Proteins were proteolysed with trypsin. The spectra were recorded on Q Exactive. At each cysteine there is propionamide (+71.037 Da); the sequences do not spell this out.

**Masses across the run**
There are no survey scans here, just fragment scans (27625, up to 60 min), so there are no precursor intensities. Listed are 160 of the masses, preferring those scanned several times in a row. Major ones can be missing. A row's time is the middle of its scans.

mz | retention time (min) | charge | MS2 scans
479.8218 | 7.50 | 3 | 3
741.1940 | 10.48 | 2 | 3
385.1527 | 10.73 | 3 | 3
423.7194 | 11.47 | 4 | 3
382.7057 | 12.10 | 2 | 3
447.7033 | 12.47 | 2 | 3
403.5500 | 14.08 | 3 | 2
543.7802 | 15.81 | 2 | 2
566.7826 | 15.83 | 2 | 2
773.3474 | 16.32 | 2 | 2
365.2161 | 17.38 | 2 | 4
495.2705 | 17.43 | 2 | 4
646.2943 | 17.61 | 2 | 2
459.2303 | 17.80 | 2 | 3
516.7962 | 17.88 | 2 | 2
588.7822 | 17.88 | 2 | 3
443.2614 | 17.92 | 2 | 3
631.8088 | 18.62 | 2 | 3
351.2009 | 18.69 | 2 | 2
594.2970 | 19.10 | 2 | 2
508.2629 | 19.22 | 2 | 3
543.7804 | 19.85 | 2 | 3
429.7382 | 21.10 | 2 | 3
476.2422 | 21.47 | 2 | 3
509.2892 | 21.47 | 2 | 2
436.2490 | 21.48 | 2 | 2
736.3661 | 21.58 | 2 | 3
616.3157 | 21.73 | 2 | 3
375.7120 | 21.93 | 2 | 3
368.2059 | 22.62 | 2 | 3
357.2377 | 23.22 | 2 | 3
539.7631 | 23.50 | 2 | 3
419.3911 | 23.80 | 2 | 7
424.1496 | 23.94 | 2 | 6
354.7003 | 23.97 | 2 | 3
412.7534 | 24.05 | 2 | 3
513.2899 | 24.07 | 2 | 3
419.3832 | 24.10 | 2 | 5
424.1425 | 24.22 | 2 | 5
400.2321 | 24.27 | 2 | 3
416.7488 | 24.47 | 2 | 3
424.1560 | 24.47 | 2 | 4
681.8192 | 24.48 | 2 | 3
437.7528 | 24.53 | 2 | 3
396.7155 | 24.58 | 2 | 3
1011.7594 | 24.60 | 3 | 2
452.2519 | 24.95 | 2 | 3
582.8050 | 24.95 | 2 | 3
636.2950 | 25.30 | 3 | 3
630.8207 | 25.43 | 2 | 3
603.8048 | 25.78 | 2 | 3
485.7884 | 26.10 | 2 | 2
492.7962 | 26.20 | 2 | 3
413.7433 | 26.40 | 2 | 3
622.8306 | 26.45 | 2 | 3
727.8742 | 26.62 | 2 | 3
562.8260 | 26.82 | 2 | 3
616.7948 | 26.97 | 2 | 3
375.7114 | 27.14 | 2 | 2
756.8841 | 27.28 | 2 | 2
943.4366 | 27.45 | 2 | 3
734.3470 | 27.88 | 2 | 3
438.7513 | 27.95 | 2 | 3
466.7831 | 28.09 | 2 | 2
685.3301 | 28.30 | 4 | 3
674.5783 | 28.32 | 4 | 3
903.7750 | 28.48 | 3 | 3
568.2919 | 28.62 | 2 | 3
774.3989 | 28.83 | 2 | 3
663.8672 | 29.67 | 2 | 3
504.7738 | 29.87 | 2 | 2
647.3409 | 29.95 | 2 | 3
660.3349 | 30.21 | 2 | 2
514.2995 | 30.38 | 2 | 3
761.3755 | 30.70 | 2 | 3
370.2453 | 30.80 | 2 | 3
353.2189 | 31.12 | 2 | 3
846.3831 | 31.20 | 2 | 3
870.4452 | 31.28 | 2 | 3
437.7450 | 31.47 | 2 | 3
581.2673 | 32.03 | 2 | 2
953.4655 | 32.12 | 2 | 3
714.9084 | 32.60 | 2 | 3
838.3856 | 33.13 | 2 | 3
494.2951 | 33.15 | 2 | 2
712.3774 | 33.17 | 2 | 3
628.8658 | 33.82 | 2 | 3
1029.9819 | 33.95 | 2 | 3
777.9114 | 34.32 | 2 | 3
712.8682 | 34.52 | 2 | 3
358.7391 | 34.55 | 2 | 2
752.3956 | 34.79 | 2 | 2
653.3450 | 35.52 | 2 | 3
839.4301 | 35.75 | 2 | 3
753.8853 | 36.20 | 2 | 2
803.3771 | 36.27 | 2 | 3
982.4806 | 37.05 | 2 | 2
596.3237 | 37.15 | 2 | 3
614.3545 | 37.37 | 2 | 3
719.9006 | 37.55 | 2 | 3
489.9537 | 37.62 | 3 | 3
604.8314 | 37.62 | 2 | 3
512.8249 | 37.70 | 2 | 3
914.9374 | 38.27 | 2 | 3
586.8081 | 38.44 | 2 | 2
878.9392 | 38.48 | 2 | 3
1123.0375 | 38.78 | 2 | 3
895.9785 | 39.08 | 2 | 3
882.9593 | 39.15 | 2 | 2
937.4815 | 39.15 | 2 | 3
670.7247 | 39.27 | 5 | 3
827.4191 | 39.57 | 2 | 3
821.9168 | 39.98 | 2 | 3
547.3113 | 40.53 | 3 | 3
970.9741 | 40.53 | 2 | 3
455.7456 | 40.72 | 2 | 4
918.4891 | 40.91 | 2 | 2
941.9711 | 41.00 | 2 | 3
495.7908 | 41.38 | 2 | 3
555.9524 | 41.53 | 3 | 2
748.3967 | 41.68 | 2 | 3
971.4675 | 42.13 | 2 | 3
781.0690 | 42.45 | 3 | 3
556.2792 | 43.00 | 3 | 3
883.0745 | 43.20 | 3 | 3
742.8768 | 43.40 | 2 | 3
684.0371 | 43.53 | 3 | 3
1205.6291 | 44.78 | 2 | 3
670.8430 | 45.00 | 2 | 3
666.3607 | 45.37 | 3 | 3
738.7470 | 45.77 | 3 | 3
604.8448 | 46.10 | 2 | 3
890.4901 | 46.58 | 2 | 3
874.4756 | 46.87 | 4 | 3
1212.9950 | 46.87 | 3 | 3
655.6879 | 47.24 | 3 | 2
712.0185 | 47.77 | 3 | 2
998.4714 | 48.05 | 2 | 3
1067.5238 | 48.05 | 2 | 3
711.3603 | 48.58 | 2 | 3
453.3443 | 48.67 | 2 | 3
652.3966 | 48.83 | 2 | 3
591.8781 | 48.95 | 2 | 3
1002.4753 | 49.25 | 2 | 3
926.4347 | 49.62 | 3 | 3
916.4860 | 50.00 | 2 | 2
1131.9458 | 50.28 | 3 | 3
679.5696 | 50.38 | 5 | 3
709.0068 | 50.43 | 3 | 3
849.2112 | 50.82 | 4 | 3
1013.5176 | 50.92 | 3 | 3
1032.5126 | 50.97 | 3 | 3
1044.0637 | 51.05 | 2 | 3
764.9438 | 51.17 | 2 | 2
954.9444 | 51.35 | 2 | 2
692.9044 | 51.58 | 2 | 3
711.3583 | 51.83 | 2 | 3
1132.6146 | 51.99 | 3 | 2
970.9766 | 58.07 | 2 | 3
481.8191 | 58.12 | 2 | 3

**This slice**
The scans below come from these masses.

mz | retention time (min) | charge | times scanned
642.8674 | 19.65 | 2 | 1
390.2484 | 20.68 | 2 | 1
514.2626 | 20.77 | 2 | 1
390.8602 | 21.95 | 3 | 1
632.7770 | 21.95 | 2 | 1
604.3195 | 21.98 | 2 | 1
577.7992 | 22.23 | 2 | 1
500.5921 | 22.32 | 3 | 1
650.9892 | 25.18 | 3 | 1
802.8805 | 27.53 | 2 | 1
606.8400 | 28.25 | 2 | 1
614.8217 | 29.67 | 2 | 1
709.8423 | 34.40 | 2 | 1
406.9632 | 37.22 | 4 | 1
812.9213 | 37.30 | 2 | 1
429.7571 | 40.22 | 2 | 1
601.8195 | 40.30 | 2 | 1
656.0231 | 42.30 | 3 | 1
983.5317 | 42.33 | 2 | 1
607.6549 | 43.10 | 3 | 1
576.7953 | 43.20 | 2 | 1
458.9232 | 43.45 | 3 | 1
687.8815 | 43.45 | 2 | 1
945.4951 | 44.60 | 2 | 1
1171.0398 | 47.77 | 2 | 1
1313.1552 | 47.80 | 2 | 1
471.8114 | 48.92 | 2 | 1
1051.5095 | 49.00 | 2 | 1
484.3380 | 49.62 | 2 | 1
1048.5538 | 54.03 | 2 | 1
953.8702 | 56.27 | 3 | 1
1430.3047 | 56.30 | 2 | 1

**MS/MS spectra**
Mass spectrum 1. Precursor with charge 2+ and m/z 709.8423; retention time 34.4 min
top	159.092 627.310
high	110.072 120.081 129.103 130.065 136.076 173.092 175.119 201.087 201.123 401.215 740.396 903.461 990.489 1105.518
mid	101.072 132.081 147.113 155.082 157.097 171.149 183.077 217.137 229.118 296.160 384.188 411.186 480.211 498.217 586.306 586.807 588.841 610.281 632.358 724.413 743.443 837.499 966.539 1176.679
Assignments: [(175.119, "y(1) +R"), (401.215, "y(3) +PE"), (627.310, "y(5) +PE"), (740.396, "y(6) +I"), (903.461, "y(7) +Y"), (990.489, "y(8) +S"), (1105.518, "y(9) +D"), (201.087, "b(2) +EA"), (384.188, "y(3)-NH3"), (610.281, "y(5)-NH3"), (183.077, "b(2)-H2O"), (296.160, "b(3)-H2O"), (411.186, "b(4)-H2O"), (498.217, "b(5)-H2O"), (173.092, "a(2)"), (201.123, "internal-LD-CO"), (229.118, "internal-LD"), (136.076, "immonium Y")]
Interpretation: EALDSYIPEPER
ID confidence: secure, 99%

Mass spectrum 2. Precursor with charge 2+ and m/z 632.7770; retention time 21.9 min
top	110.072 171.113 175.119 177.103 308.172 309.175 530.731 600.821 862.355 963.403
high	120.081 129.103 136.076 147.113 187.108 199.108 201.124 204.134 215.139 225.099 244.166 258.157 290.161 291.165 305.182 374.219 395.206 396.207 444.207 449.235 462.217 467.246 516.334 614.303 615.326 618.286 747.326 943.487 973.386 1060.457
Assignments: [(175.119, "y(1) +R"), (374.219, "y(3) +AQ"), (618.286, "y(5) +ED"), (747.326, "y(6) +E"), (862.355, "y(7) +D"), (963.403, "y(8) +T"), (1060.457, "y(9) +P"), (530.731, "y(9)++"), (177.103, "a(2)"), (120.081, "immonium F")]
Interpretation: GFPTDEEDAQR
ID confidence: secure, 99%

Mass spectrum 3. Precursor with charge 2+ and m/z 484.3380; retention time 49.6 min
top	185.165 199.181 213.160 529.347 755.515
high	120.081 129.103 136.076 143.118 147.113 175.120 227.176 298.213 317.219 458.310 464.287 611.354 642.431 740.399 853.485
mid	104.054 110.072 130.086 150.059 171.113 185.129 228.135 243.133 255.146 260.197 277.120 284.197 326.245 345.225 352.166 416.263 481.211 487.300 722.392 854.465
Assignments: [(175.120, "y(1) +R"), (345.225, "y(3) +VA"), (458.310, "y(4) +L"), (529.347, "y(5) +A"), (642.431, "y(6) +L"), (755.515, "y(7) +L"), (213.160, "b(2) +LV"), (326.245, "b(3) +L"), (185.165, "a(2)"), (143.118, "internal-VA-CO"), (171.113, "internal-VA"), (185.129, "internal-LA"), (199.181, "internal-LL-CO"), (227.176, "internal-LL"), (284.197, "internal-ALV"), (298.213, "internal-LLA")]
Interpretation: LVLLALVAR
ID confidence: secure, 99%

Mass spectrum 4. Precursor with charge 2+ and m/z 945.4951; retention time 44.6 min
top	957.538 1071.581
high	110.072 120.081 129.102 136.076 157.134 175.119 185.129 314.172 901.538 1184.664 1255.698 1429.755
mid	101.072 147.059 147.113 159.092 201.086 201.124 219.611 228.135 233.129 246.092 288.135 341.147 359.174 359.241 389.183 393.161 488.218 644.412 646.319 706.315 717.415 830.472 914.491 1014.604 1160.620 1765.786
Assignments: [(175.119, "y(1) +R"), (359.241, "y(3) +AL"), (644.412, "y(6) +SVV"), (957.538, "y(9) +PSE"), (1071.581, "y(10) +N"), (1184.664, "y(11) +I"), (1255.698, "y(12) +A"), (1429.755, "y(13) +C"), (185.129, "b(2) +LA"), (314.172, "b(3) +E"), (157.134, "a(2)"), (201.086, "internal-AE"), (228.135, "internal-IN"), (246.092, "internal-CA"), (359.174, "internal-CAI"), (393.161, "internal-FCA"), (120.081, "immonium F")]
Interpretation: LAEFCAINPSESVVALR
ID confidence: secure, 99%

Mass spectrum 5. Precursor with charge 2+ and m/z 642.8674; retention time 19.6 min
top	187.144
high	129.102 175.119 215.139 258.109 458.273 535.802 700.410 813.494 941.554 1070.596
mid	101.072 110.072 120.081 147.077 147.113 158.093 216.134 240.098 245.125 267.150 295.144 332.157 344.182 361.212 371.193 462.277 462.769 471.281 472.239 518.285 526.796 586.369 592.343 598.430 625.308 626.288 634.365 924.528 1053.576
Assignments: [(175.119, "y(1) +R"), (458.273, "y(4) +PSV"), (586.369, "y(5) +K"), (700.410, "y(6) +N"), (813.494, "y(7) +I"), (941.554, "y(8) +Q"), (471.281, "y(8)++"), (1070.596, "y(9) +E"), (535.802, "y(9)++"), (592.343, "y(10)++ +L"), (215.139, "b(2) +TL"), (344.182, "b(3) +E"), (472.239, "b(4) +Q"), (158.093, "y(1)-NH3"), (462.277, "y(8)-H2O++"), (1053.576, "y(9)-NH3"), (526.796, "y(9)-H2O++"), (187.144, "a(2)"), (240.098, "internal-EQ-H2O"), (258.109, "internal-EQ"), (371.193, "internal-LEQ"), (101.072, "immonium Q")]
Interpretation: TLEQINKPSVR
ID confidence: uncertain, 50%
Not ruled out: TIEQINKPSVR (uncertain, 50%)
The I/L forms fit the peaks equally well.

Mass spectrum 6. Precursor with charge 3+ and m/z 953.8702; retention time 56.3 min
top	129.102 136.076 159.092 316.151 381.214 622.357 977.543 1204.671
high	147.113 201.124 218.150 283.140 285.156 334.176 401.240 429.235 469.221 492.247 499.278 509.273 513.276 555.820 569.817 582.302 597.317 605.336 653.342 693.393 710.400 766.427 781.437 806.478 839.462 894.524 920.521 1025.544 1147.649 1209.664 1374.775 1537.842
Assignments: [(147.113, "y(1) +K"), (218.150, "y(2) +A"), (381.214, "y(3) +Y"), (509.273, "y(4) +Q"), (622.357, "y(5) +L"), (693.393, "y(6) +A"), (806.478, "y(7) +L"), (920.521, "y(8) +N"), (977.543, "y(9) +G"), (1147.649, "y(11) +GL"), (1204.671, "y(12) +G"), (1374.775, "y(14) +GL"), (1537.842, "y(15) +Y"), (201.124, "b(2) +IS"), (316.151, "b(3) +D"), (429.235, "b(4) +I"), (839.462, "b(8)"), (1025.544, "b(9) +W"), (513.276, "b(9)++"), (569.817, "b(10)++ +I"), (1209.664, "b(11) +A"), (605.336, "b(11)++"), (129.102, "y(1)-H2O"), (492.247, "y(4)-NH3"), (401.240, "a(4)"), (283.140, "internal-PGQ"), (285.156, "internal-LGN"), (334.176, "internal-IYG"), (469.221, "internal-PGQW"), (582.302, "internal-PGQWI"), (653.342, "internal-PGQWIA"), (136.076, "immonium Y"), (159.092, "immonium W")]
Interpretation: ISDIKPGQWIAIYGLGGLGNLALQYAK
ID confidence: secure, 99%

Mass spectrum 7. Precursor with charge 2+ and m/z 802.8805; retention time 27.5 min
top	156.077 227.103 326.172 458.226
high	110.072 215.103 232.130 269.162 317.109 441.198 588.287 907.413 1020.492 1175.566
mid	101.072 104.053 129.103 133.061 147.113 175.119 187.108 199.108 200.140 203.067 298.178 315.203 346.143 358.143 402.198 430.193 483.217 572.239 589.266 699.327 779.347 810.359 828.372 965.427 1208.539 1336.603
Assignments: [(156.077, "y(1) +H"), (269.162, "y(2) +I"), (699.327, "y(6)"), (828.372, "y(7) +E"), (965.427, "y(8) +H"), (483.217, "y(8)++"), (1175.566, "y(10) +PL"), (588.287, "y(10)++"), (203.067, "b(2) +SD"), (317.109, "b(3) +N"), (430.193, "b(4) +L"), (1208.539, "b(11)"), (1336.603, "b(12) +Q"), (810.359, "y(7)-H2O"), (402.198, "a(4)"), (101.072, "immonium Q"), (104.053, "immonium M"), (110.072, "immonium H")]
Interpretation: SDNLPLHENGMQIH
ID confidence: secure, 99%

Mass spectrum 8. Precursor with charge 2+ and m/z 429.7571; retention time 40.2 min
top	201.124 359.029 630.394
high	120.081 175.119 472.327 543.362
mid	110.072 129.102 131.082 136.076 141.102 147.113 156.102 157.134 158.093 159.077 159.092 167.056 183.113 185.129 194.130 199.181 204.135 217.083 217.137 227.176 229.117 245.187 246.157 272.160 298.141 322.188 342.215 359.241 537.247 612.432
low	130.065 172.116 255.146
Assignments: [(175.119, "y(1) +R"), (246.157, "y(2) +A"), (359.241, "y(3) +L"), (472.327, "y(4) +L"), (543.362, "y(5) +A"), (630.394, "y(6) +S"), (229.117, "b(2) +DL"), (158.093, "y(1)-NH3"), (342.215, "y(3)-NH3"), (298.141, "b(3)-H2O"), (201.124, "a(2)"), (131.082, "internal-SA-CO"), (157.134, "internal-AL-CO"), (159.077, "internal-SA"), (185.129, "internal-AL"), (199.181, "internal-LL-CO"), (227.176, "internal-LL"), (272.160, "internal-LSA")]
Interpretation: DLSALLAR
ID confidence: secure, 98%

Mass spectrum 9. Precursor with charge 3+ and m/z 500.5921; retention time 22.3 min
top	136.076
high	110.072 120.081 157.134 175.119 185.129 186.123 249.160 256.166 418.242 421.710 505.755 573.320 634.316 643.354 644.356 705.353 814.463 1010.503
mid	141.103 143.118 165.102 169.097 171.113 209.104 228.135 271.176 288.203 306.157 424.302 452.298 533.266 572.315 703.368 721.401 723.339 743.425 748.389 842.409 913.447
Assignments: [(175.119, "y(1) +R"), (418.242, "y(4) +GSV"), (533.266, "y(5) +N(deam)"), (634.316, "y(6) +T"), (705.353, "y(7) +A"), (842.409, "y(8) +H"), (421.710, "y(8)++"), (913.447, "y(9) +A"), (1010.503, "y(10) +P"), (505.755, "y(10)++"), (249.160, "a(2)"), (141.103, "internal-PA-CO"), (169.097, "internal-PA"), (209.104, "internal-AH"), (228.135, "internal-LN"), (306.157, "internal-PAH"), (110.072, "immonium H"), (136.076, "immonium Y")]
Interpretation: YLNVPAHATN(deam)GSVR
ID confidence: secure, 99%

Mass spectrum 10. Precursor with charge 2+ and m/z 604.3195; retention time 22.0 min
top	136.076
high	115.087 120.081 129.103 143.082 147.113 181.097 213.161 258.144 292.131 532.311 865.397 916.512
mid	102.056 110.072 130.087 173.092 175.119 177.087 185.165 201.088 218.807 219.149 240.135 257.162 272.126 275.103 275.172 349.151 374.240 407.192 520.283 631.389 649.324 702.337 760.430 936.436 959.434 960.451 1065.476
Assignments: [(147.113, "y(1) +K"), (275.172, "y(2) +Q"), (374.240, "y(3) +V"), (532.311, "y(5) +GT"), (760.430, "y(7) +EV"), (916.512, "y(9) +GV"), (292.131, "b(2) +YQ"), (349.151, "b(3) +G"), (129.103, "y(1)-H2O"), (130.087, "y(1)-NH3"), (257.162, "y(2)-H2O"), (258.144, "y(2)-NH3"), (275.103, "b(2)-NH3"), (102.056, "immonium E"), (136.076, "immonium Y")]
Interpretation: YQGVEVGTVQK
ID confidence: secure, 99%

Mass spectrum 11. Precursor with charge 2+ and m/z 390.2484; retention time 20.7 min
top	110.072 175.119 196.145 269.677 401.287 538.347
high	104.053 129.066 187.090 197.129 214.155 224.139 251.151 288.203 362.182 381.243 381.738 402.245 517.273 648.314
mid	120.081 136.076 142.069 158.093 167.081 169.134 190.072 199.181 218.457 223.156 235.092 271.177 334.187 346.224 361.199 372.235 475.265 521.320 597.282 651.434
Assignments: [(175.119, "y(1) +R"), (288.203, "y(2) +L"), (401.287, "y(3) +I"), (538.347, "y(4) +H"), (269.677, "y(4)++"), (158.093, "y(1)-NH3"), (271.177, "y(2)-NH3"), (521.320, "y(4)-NH3"), (224.139, "b(3)-H2O"), (361.199, "b(4)-H2O"), (214.155, "a(3)"), (381.243, "prec-H2O++"), (381.738, "prec-NH3++"), (129.066, "internal-AG"), (223.156, "internal-HI-CO"), (251.151, "internal-HI"), (110.072, "immonium H")]
Interpretation: LAGHILR
ID confidence: favoured, 65%

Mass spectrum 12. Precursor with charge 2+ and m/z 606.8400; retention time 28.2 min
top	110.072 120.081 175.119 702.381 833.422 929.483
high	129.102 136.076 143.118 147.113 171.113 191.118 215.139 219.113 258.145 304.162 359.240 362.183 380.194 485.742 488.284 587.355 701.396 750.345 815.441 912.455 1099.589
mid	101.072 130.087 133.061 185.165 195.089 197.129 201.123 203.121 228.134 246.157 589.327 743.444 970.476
Assignments: [(175.119, "y(1) +R"), (246.157, "y(2) +A"), (359.240, "y(3) +L"), (488.284, "y(4) +E"), (587.355, "y(5) +V"), (701.396, "y(6) +N"), (815.441, "y(7) +N"), (929.483, "y(8) +N"), (1099.589, "y(10) +GI"), (171.113, "b(2) +LG"), (912.455, "y(8)-NH3"), (143.118, "a(2)")]
Interpretation: LGINNNVELAR
ID confidence: secure, 99%

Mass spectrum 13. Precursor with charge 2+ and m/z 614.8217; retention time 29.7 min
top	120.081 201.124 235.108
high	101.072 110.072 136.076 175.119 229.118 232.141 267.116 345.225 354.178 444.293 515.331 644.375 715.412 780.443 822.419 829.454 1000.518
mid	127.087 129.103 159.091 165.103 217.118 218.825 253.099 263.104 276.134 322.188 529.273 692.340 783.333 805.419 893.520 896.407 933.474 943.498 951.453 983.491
Assignments: [(175.119, "y(1) +R"), (232.141, "y(2) +G"), (345.225, "y(3) +I"), (444.293, "y(4) +V"), (515.331, "y(5) +A"), (644.375, "y(6) +E"), (715.412, "y(7) +A"), (829.454, "y(8) +N"), (943.498, "y(9) +N"), (1000.518, "y(10) +G"), (229.118, "b(2) +DL"), (983.491, "y(10)-NH3"), (201.124, "a(2)")]
Interpretation: DLGNNAEAVIGR
ID confidence: secure, 99%

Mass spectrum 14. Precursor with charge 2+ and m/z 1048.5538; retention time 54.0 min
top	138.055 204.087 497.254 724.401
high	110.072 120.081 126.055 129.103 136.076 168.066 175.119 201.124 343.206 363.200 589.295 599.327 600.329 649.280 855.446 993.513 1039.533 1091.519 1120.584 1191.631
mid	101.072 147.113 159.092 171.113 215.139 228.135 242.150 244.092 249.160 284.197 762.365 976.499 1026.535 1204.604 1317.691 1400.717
Assignments: [(147.113, "y(1) +K"), (1120.584, "y(10)"), (1191.631, "y(11) +A"), (129.103, "y(1)-H2O"), (249.160, "a(2)"), (1039.533, "prec-NH3++"), (101.072, "immonium Q"), (136.076, "immonium Y")]
Interpretation: LYDQLSAIAPTLVLDYGDK as its M+1 isotope
ID confidence: uncertain, 40%
Not ruled out: EGRPHFLRRTDLQPM(ox)AR (outside chance, 10%); LYDQ(deam)LSAIAPTLVLDYGDK (outside chance, 5%)

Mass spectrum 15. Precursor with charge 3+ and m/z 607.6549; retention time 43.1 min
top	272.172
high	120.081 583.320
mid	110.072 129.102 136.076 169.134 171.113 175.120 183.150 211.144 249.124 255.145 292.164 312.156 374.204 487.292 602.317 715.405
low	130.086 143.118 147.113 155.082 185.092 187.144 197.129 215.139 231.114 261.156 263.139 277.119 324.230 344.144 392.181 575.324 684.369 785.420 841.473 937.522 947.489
Assignments: [(175.120, "y(1) +R"), (272.172, "y(2) +P"), (583.320, "y(5) +PVD"), (292.164, "y(5)++"), (684.369, "y(6) +T"), (785.420, "y(7) +T"), (211.144, "b(2) +LP"), (324.230, "b(3) +I"), (487.292, "b(4) +Y"), (715.405, "b(6) +LD"), (255.145, "y(2)-NH3"), (947.489, "b(8)-H2O"), (183.150, "a(2)"), (169.134, "internal-PV-CO"), (197.129, "internal-PV"), (312.156, "internal-PVD"), (392.181, "internal-YLD"), (602.317, "internal-PIYLD"), (136.076, "immonium Y")]
Interpretation: LPIYLDYSATTPVDPR
ID confidence: secure, 99%

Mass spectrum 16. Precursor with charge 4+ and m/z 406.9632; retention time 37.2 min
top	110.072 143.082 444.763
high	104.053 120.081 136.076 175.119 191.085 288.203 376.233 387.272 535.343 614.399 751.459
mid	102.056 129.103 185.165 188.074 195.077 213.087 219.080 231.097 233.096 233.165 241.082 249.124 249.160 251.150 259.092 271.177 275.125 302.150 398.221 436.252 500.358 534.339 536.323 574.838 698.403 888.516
Assignments: [(175.119, "y(1) +R"), (288.203, "y(2) +L"), (387.272, "y(3) +V"), (500.358, "y(4) +L"), (614.399, "y(5) +N"), (751.459, "y(6) +H"), (376.233, "y(6)++"), (888.516, "y(7) +H"), (444.763, "y(7)++"), (574.838, "y(9)++ +FI"), (219.080, "b(2) +SM"), (271.177, "y(2)-NH3"), (436.252, "y(7)-NH3++"), (191.085, "a(2)"), (231.097, "internal-EE-CO"), (241.082, "internal-EE-H2O"), (251.150, "internal-IH"), (259.092, "internal-EE"), (275.125, "internal-HH"), (398.221, "internal-FIH"), (102.056, "immonium E"), (104.053, "immonium M"), (110.072, "immonium H"), (120.081, "immonium F")]
Interpretation: SMEEFIHHNLVLR
ID confidence: secure, 99%

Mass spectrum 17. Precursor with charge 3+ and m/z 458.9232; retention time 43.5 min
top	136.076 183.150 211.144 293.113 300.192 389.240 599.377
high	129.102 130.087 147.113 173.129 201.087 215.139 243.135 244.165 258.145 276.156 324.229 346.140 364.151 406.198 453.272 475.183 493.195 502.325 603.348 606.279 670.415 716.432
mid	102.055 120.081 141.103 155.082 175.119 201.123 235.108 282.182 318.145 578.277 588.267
Assignments: [(147.113, "y(1) +K"), (276.156, "y(2) +E"), (389.240, "y(3) +L"), (502.325, "y(4) +I"), (599.377, "y(5) +P"), (300.192, "y(5)++"), (670.415, "y(6) +A"), (201.087, "b(2) +EA"), (364.151, "b(3) +Y"), (493.195, "b(4) +E"), (606.279, "b(5) +L"), (129.102, "y(1)-H2O"), (130.087, "y(1)-NH3"), (258.145, "y(2)-H2O"), (346.140, "b(3)-H2O"), (475.183, "b(4)-H2O"), (588.267, "b(5)-H2O"), (102.055, "a(1)"), (183.150, "internal-PI-CO"), (211.144, "internal-PI"), (215.139, "internal-EL-CO"), (235.108, "internal-AY"), (243.135, "internal-EL"), (282.182, "internal-API"), (293.113, "internal-YE"), (324.229, "internal-PIL"), (406.198, "internal-YEL"), (453.272, "internal-PILE"), (136.076, "immonium Y")]
Interpretation: EAYELVAPILEK
ID confidence: secure, 99%

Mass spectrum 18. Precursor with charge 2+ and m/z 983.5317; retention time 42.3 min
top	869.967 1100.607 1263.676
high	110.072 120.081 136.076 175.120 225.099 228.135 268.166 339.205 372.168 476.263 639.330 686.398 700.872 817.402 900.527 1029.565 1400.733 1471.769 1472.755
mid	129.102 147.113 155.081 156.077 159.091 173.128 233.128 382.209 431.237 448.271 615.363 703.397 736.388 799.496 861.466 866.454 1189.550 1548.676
Assignments: [(175.120, "y(1) +R"), (431.237, "y(3) +QQ"), (615.363, "y(5) +AL"), (686.398, "y(6) +A"), (900.527, "y(8) +TI"), (1029.565, "y(9) +E"), (1100.607, "y(10) +A"), (1263.676, "y(11) +Y"), (1400.733, "y(12) +H"), (700.872, "y(12)++"), (1471.769, "y(13) +A"), (736.388, "y(13)++"), (869.967, "y(16)++ +PGL"), (228.135, "b(2) +IN"), (382.209, "b(4) +PG"), (703.397, "b(7) +LAH"), (866.454, "b(8) +Y"), (155.081, "internal-PG"), (268.166, "internal-PGL"), (339.205, "internal-PGLA"), (372.168, "internal-AHY"), (476.263, "internal-PGLAH"), (639.330, "internal-PGLAHY"), (110.072, "immonium H"), (136.076, "immonium Y")]
Interpretation: INPGLAHYAETIAALQQR
ID confidence: secure, 99%

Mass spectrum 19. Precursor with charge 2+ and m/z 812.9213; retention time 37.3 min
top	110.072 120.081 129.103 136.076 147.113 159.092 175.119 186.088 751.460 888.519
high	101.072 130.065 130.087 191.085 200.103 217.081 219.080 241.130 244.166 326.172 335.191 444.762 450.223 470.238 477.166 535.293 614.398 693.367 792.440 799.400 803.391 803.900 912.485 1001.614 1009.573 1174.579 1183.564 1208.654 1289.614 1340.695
The same neutral mass as scan 16, in a different charge state and at about the same time. The peaks in common include scan 16's b(2), y(1), y(5), y(6), y(7) and y(7)++.
Assignments: [(175.119, "y(1) +R"), (614.398, "y(5)"), (751.460, "y(6) +H"), (888.519, "y(7) +H"), (444.762, "y(7)++"), (219.080, "b(2) +SM"), (477.166, "b(4) +EE"), (191.085, "a(2)"), (110.072, "immonium H"), (120.081, "immonium F")]
Interpretation: SMEEFIHHNLVLR
ID confidence: secure, 99%

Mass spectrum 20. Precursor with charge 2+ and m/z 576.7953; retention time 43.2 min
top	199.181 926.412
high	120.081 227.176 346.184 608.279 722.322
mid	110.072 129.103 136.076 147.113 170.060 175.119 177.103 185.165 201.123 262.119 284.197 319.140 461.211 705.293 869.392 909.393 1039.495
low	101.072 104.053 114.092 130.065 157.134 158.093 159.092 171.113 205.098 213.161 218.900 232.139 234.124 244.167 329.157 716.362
Assignments: [(175.119, "y(1) +R"), (232.139, "y(2) +G"), (346.184, "y(3) +N"), (461.211, "y(4) +D"), (608.279, "y(5) +F"), (722.322, "y(6) +N"), (869.392, "y(7) +F"), (926.412, "y(8) +G"), (1039.495, "y(9) +L"), (227.176, "b(2) +LL"), (284.197, "b(3) +G"), (158.093, "y(1)-NH3"), (329.157, "y(3)-NH3"), (705.293, "y(6)-NH3"), (909.393, "y(8)-NH3"), (199.181, "a(2)"), (171.113, "internal-LG"), (177.103, "internal-GF-CO"), (205.098, "internal-GF"), (234.124, "internal-FN-CO"), (262.119, "internal-FN"), (319.140, "internal-GFN"), (120.081, "immonium F")]
Interpretation: LLGFNFDNGR
ID confidence: secure, 99%

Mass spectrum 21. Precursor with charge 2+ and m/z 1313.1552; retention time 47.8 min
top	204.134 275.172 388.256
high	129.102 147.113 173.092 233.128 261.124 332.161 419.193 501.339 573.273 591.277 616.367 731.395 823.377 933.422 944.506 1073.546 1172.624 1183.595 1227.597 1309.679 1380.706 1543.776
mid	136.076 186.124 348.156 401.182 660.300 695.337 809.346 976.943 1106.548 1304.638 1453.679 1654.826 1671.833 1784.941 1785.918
Assignments: [(147.113, "y(1) +K"), (204.134, "y(2) +G"), (275.172, "y(3) +A"), (388.256, "y(4) +I"), (501.339, "y(5) +I"), (616.367, "y(6) +D"), (731.395, "y(7) +D"), (944.506, "y(9) +NV"), (1073.546, "y(10) +E"), (1172.624, "y(11) +V"), (1309.679, "y(12) +H"), (1380.706, "y(13) +A"), (1543.776, "y(14) +Y"), (1671.833, "y(15) +Q"), (1183.595, "y(21)++"), (173.092, "b(2) +TA"), (591.277, "b(6)"), (1453.679, "b(13)"), (129.102, "y(1)-H2O"), (186.124, "y(2)-H2O"), (573.273, "b(6)-H2O"), (660.300, "b(7)-H2O"), (1304.638, "prec-NH3++"), (233.128, "internal-PY-CO"), (261.124, "internal-PY"), (332.161, "internal-PYA"), (348.156, "internal-SPY"), (419.193, "internal-ASPY"), (695.337, "internal-PYASYL"), (136.076, "immonium Y")]
Interpretation: TASPYASYLQYAHVENVDDIIAGK
ID confidence: probable, 90%

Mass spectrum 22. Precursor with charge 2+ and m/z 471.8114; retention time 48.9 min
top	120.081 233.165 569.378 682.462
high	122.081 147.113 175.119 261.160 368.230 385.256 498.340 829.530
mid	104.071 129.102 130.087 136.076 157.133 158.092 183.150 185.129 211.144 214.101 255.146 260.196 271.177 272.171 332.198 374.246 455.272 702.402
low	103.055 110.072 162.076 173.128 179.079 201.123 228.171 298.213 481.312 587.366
Assignments: [(175.119, "y(1) +R"), (385.256, "y(3) +PL"), (498.340, "y(4) +L"), (569.378, "y(5) +A"), (682.462, "y(6) +L"), (829.530, "y(7) +F"), (261.160, "b(2) +LF"), (374.246, "b(3) +L"), (158.092, "y(1)-NH3"), (271.177, "y(2)-NH3"), (368.230, "y(3)-NH3"), (481.312, "y(4)-NH3"), (233.165, "a(2)"), (157.133, "internal-LA-CO"), (183.150, "internal-LP-CO"), (185.129, "internal-LA"), (211.144, "internal-LP"), (298.213, "internal-LAL"), (332.198, "internal-FLA"), (120.081, "immonium F")]
Interpretation: LFLALPLR
ID confidence: secure, 99%

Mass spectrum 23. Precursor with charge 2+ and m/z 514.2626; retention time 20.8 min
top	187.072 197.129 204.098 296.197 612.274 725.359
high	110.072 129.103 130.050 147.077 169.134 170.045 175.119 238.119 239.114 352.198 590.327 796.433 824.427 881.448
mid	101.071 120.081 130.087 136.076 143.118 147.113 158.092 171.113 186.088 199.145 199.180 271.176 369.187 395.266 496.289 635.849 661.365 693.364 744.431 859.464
Assignments: [(147.077, "y(1) +Q"), (204.098, "y(2) +G"), (369.187, "b(3) +RPD"), (612.274, "b(6) +AGD"), (725.359, "b(7) +I"), (824.427, "b(8) +V"), (881.448, "b(9) +G"), (130.050, "y(1)-NH3"), (186.088, "y(2)-H2O"), (187.072, "y(2)-NH3"), (796.433, "a(8)"), (101.071, "immonium Q")]
Interpretation: RPDAGDIVGQ
ID confidence: secure, 99%

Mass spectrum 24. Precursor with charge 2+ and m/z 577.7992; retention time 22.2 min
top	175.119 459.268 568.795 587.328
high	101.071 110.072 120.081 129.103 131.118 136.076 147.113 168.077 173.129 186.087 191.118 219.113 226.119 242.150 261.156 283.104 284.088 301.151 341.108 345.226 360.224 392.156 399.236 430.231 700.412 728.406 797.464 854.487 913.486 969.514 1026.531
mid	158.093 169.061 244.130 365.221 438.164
Assignments: [(175.119, "y(1) +R"), (345.226, "y(3) +AV"), (459.268, "y(4) +N"), (587.328, "y(5) +Q"), (700.412, "y(6) +L"), (797.464, "y(7) +P"), (399.236, "y(7)++"), (854.487, "y(8) +G"), (969.514, "y(9) +D"), (1026.531, "y(10) +G"), (186.087, "b(2) +QG"), (168.077, "b(2)-H2O"), (169.061, "b(2)-NH3"), (283.104, "b(3)-H2O"), (284.088, "b(3)-NH3"), (341.108, "b(4)-NH3"), (438.164, "b(5)-NH3"), (101.071, "a(1)"), (158.093, "a(2)"), (568.795, "prec-H2O++"), (242.150, "internal-LQ")]
Interpretation: QGDGPLQNAVR
ID confidence: secure, 99%

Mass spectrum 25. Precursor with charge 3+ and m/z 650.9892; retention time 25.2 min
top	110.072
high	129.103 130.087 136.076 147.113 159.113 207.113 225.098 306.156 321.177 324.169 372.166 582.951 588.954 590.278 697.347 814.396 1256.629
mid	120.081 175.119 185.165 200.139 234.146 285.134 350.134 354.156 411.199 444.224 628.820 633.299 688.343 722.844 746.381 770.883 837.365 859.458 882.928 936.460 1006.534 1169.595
Assignments: [(147.113, "y(1) +K"), (234.146, "y(2) +S"), (321.177, "y(3) +S"), (590.278, "y(6) +PGD"), (746.381, "y(7) +R"), (859.458, "y(8) +L"), (1006.534, "y(9) +F"), (1169.595, "y(10) +Y"), (1256.629, "y(11) +S"), (628.820, "y(11)++"), (697.347, "y(12)++ +H"), (770.883, "y(13)++ +F"), (814.396, "y(14)++ +S"), (882.928, "y(15)++ +H"), (588.954, "y(15)+++"), (324.169, "b(3) +SVH"), (411.199, "b(4) +S"), (129.103, "y(1)-H2O"), (130.087, "y(1)-NH3"), (688.343, "y(12)-H2O++"), (306.156, "b(3)-H2O"), (159.113, "a(2)"), (225.098, "internal-HS"), (285.134, "internal-FH"), (354.156, "internal-HSF-H2O"), (372.166, "internal-HSF"), (110.072, "immonium H"), (120.081, "immonium F"), (136.076, "immonium Y")]
Interpretation: SVHSFHSYFLRPGDSSK
ID confidence: secure, 99%

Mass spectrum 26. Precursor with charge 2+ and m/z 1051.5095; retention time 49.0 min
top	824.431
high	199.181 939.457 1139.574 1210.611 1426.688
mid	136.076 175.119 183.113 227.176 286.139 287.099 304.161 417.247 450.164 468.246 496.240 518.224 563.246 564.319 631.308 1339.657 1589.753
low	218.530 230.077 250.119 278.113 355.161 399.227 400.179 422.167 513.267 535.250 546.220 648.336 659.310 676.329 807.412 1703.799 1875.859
Assignments: [(175.119, "y(1) +R"), (304.161, "y(2) +E"), (417.247, "y(3) +L"), (564.319, "y(4) +F"), (824.431, "y(6) +PY"), (939.457, "y(7) +D"), (1139.574, "y(9) +SI"), (1210.611, "y(10) +A"), (1339.657, "y(11) +E"), (1426.688, "y(12) +S"), (1589.753, "y(13) +Y"), (1703.799, "y(14) +N"), (1875.859, "y(16) +GD"), (227.176, "b(2) +LL"), (399.227, "b(4) +GD"), (513.267, "b(5) +N"), (676.329, "b(6) +Y"), (807.412, "y(6)-NH3"), (496.240, "b(5)-NH3"), (659.310, "b(6)-NH3"), (199.181, "a(2)"), (648.336, "a(6)"), (230.077, "internal-DN"), (250.119, "internal-NY-CO"), (278.113, "internal-NY"), (286.139, "internal-LGD"), (287.099, "internal-GDN"), (450.164, "internal-GDNY"), (136.076, "immonium Y")]
Interpretation: LLGDNYSEASIDPYFLER
ID confidence: secure, 99%

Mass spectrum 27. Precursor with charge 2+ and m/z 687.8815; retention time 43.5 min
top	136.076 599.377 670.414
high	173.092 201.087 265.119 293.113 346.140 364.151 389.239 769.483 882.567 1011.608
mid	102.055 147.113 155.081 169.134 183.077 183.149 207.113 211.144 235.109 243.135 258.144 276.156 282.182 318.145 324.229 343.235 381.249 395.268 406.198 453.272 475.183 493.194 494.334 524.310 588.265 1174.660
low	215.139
The same neutral mass as scan 17, at another charge and at about the same time. Recurring here: that scan's b(2), b(3), b(4), y(1), y(2), y(3), y(5) and y(6).
Assignments: [(147.113, "y(1) +K"), (276.156, "y(2) +E"), (389.239, "y(3) +L"), (599.377, "y(5) +PI"), (670.414, "y(6) +A"), (769.483, "y(7) +V"), (882.567, "y(8) +L"), (1011.608, "y(9) +E"), (201.087, "b(2) +EA"), (364.151, "b(3) +Y"), (493.194, "b(4) +E"), (258.144, "y(2)-H2O"), (183.077, "b(2)-H2O"), (346.140, "b(3)-H2O"), (475.183, "b(4)-H2O"), (588.265, "b(5)-H2O"), (102.055, "a(1)"), (173.092, "a(2)"), (183.149, "internal-PI-CO"), (207.113, "internal-AY-CO"), (211.144, "internal-PI"), (215.139, "internal-EL-CO"), (235.109, "internal-AY"), (243.135, "internal-EL"), (265.119, "internal-YE-CO"), (282.182, "internal-API"), (293.113, "internal-YE"), (324.229, "internal-PIL"), (381.249, "internal-LVAP"), (395.268, "internal-APIL"), (406.198, "internal-YEL"), (453.272, "internal-PILE"), (136.076, "immonium Y")]
Interpretation: EAYELVAPILEK
ID confidence: secure, 99%

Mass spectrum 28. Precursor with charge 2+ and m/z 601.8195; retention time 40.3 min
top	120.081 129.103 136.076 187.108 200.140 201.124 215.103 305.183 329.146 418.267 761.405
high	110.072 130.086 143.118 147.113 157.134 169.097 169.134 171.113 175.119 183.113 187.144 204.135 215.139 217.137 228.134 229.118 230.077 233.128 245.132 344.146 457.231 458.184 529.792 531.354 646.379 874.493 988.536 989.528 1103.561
Assignments: [(147.113, "y(1) +K"), (204.135, "y(2) +G"), (305.183, "y(3) +T"), (418.267, "y(4) +L"), (531.354, "y(5) +I"), (646.379, "y(6) +D"), (761.405, "y(7) +D"), (874.493, "y(8) +I"), (988.536, "y(9) +N"), (1103.561, "y(10) +D"), (215.103, "b(2) +VD"), (329.146, "b(3) +N"), (129.103, "y(1)-H2O"), (130.086, "y(1)-NH3"), (187.108, "a(2)"), (187.144, "internal-LT-CO"), (200.140, "internal-NI-CO"), (201.124, "internal-ID-CO"), (215.139, "internal-LT"), (228.134, "internal-NI"), (229.118, "internal-ID"), (230.077, "internal-DN"), (344.146, "internal-IDD"), (457.231, "internal-IDDI")]
Interpretation: VDNIDDILTGK
ID confidence: secure, 99%

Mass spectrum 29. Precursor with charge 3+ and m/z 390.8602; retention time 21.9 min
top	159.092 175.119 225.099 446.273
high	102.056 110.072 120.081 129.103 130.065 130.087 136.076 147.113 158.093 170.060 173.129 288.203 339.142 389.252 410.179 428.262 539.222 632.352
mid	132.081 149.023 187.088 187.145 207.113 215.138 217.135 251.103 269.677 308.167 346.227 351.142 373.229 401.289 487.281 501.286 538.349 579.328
Assignments: [(175.119, "y(1) +R"), (288.203, "y(2) +I"), (389.252, "y(3) +T"), (446.273, "y(4) +G"), (632.352, "y(5) +W"), (225.099, "b(2) +SH"), (339.142, "b(3) +N"), (410.179, "b(4) +A"), (539.222, "b(5) +E"), (158.093, "y(1)-NH3"), (428.262, "y(4)-H2O"), (308.167, "y(5)-NH3++"), (187.145, "internal-TI-CO"), (215.138, "internal-TI"), (102.056, "immonium E"), (110.072, "immonium H"), (159.092, "immonium W")]
Interpretation: SHNAEWGTIR
ID confidence: uncertain, 50%
Not ruled out: SHNAEWGTLR (uncertain, 50%)
The I/L forms fit the peaks equally well.

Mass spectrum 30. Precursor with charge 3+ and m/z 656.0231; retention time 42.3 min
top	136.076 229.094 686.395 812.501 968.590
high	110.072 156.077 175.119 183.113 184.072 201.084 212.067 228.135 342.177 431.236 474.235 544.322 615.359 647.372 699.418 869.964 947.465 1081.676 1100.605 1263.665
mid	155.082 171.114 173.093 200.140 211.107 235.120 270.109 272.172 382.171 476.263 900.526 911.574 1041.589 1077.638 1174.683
Same neutral mass as scan 18, in a different charge state and at about the same time. The peaks in common include scan 18's y(1), y(3), y(5), y(6), y(8), y(10), y(11) and y(16)++.
Assignments: [(175.119, "y(1) +R"), (431.236, "y(3) +QQ"), (544.322, "y(4) +L"), (615.359, "y(5) +A"), (686.395, "y(6) +A"), (900.526, "y(8) +TI"), (1100.605, "y(10) +AE"), (1263.665, "y(11) +Y"), (869.964, "y(16)++"), (228.135, "b(2) +IN"), (211.107, "b(2)-NH3"), (200.140, "a(2)"), (476.263, "internal-PGLAH"), (110.072, "immonium H"), (136.076, "immonium Y")]
Interpretation: INPGLAHYAETIAALQQR
ID confidence: secure, 99%

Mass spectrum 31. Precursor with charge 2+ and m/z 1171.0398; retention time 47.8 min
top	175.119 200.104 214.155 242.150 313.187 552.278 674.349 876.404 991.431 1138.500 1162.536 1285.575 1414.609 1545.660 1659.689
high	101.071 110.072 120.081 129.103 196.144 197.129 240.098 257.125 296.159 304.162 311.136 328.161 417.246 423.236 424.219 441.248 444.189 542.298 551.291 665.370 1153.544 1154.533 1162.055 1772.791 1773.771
Assignments: [(175.119, "y(1) +R"), (304.162, "y(2) +E"), (417.246, "y(3) +I"), (674.349, "y(5) +QE"), (876.404, "y(7) +SD"), (991.431, "y(8) +D"), (1138.500, "y(9) +F"), (1285.575, "y(10) +F"), (1414.609, "y(11) +E"), (1545.660, "y(12) +M"), (1659.689, "y(13) +N"), (1772.791, "y(14) +L"), (242.150, "b(2) +QL"), (313.187, "b(3) +A"), (441.248, "b(4) +Q"), (296.159, "b(3)-NH3"), (423.236, "b(4)-H2O"), (424.219, "b(4)-NH3"), (551.291, "b(5)-H2O"), (552.278, "b(5)-NH3"), (665.370, "b(6)-NH3"), (101.071, "a(1)"), (214.155, "a(2)"), (1162.055, "prec-H2O++"), (1162.536, "prec-NH3++"), (200.104, "internal-AQ"), (257.125, "internal-QQ"), (328.161, "internal-AQQ"), (120.081, "immonium F")]
Interpretation: QLAQQLNMEFFDSDQEIER
ID confidence: secure, 99%

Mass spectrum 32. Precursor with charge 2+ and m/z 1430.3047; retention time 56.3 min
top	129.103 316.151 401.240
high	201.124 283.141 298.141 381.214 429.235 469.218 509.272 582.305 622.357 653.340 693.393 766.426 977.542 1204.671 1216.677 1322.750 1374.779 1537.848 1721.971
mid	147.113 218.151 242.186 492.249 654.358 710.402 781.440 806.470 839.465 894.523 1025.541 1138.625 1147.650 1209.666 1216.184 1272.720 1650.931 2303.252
The same neutral mass as scan 6, in a different charge state and at about the same time. The peaks in common include scan 6's y(5), y(6), y(7), y(9), y(11), y(12), y(14) and y(15).
Assignments: [(147.113, "y(1) +K"), (218.151, "y(2) +A"), (381.214, "y(3) +Y"), (509.272, "y(4) +Q"), (622.357, "y(5) +L"), (693.393, "y(6) +A"), (806.470, "y(7) +L"), (977.542, "y(9) +GN"), (1147.650, "y(11) +GL"), (1204.671, "y(12) +G"), (1374.779, "y(14) +GL"), (1537.848, "y(15) +Y"), (1650.931, "y(16) +I"), (1721.971, "y(17) +A"), (2303.252, "y(22)"), (1216.184, "y(23)++ +K"), (1272.720, "y(24)++ +I"), (201.124, "b(2) +IS"), (316.151, "b(3) +D"), (429.235, "b(4) +I"), (839.465, "b(8)"), (1025.541, "b(9) +W"), (1138.625, "b(10) +I"), (1209.666, "b(11) +A"), (1322.750, "b(12) +I"), (129.103, "y(1)-H2O"), (492.249, "y(4)-NH3"), (298.141, "b(3)-H2O"), (401.240, "a(4)"), (242.186, "internal-IK"), (283.141, "internal-PGQ"), (469.218, "internal-PGQW"), (582.305, "internal-PGQWI"), (653.340, "internal-PGQWIA"), (1216.677, "y(23)++ isotope")]
Interpretation: ISDIKPGQWIAIYGLGGLGNLALQYAK
ID confidence: probable, 90%

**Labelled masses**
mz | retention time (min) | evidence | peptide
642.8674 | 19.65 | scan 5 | TLEQINKPSVR (I or L uncertain)
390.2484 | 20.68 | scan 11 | LAGHILR (uncertain)
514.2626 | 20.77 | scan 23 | RPDAGDIVGQ
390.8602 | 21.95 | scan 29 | SHNAEWGTIR (I or L uncertain)
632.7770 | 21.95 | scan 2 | GFPTDEEDAQR
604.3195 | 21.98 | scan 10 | YQGVEVGTVQK
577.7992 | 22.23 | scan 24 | QGDGPLQNAVR
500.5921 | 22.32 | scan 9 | YLNVPAHATN(deam)GSVR
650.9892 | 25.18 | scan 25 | SVHSFHSYFLRPGDSSK
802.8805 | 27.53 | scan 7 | SDNLPLHENGMQIH
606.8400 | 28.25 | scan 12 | LGINNNVELAR
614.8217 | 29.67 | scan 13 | DLGNNAEAVIGR
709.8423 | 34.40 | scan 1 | EALDSYIPEPER
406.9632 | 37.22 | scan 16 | SMEEFIHHNLVLR
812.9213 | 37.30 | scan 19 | SMEEFIHHNLVLR
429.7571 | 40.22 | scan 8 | DLSALLAR
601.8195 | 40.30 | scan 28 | VDNIDDILTGK
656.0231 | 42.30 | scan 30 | INPGLAHYAETIAALQQR
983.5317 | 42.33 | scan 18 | INPGLAHYAETIAALQQR
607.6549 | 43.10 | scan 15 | LPIYLDYSATTPVDPR
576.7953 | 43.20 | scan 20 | LLGFNFDNGR
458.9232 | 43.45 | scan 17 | EAYELVAPILEK
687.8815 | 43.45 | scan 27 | EAYELVAPILEK
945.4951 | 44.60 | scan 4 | LAEFCAINPSESVVALR
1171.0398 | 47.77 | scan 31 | QLAQQLNMEFFDSDQEIER
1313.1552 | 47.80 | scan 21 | TASPYASYLQYAHVENVDDIIAGK
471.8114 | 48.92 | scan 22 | LFLALPLR
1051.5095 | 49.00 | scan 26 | LLGDNYSEASIDPYFLER
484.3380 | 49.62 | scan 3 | LVLLALVAR
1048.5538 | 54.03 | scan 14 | LYDQLSAIAPTLVLDYGDK as its M+1 isotope (only a guess)
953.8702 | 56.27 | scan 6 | ISDIKPGQWIAIYGLGGLGNLALQYAK
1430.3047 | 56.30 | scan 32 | ISDIKPGQWIAIYGLGGLGNLALQYAK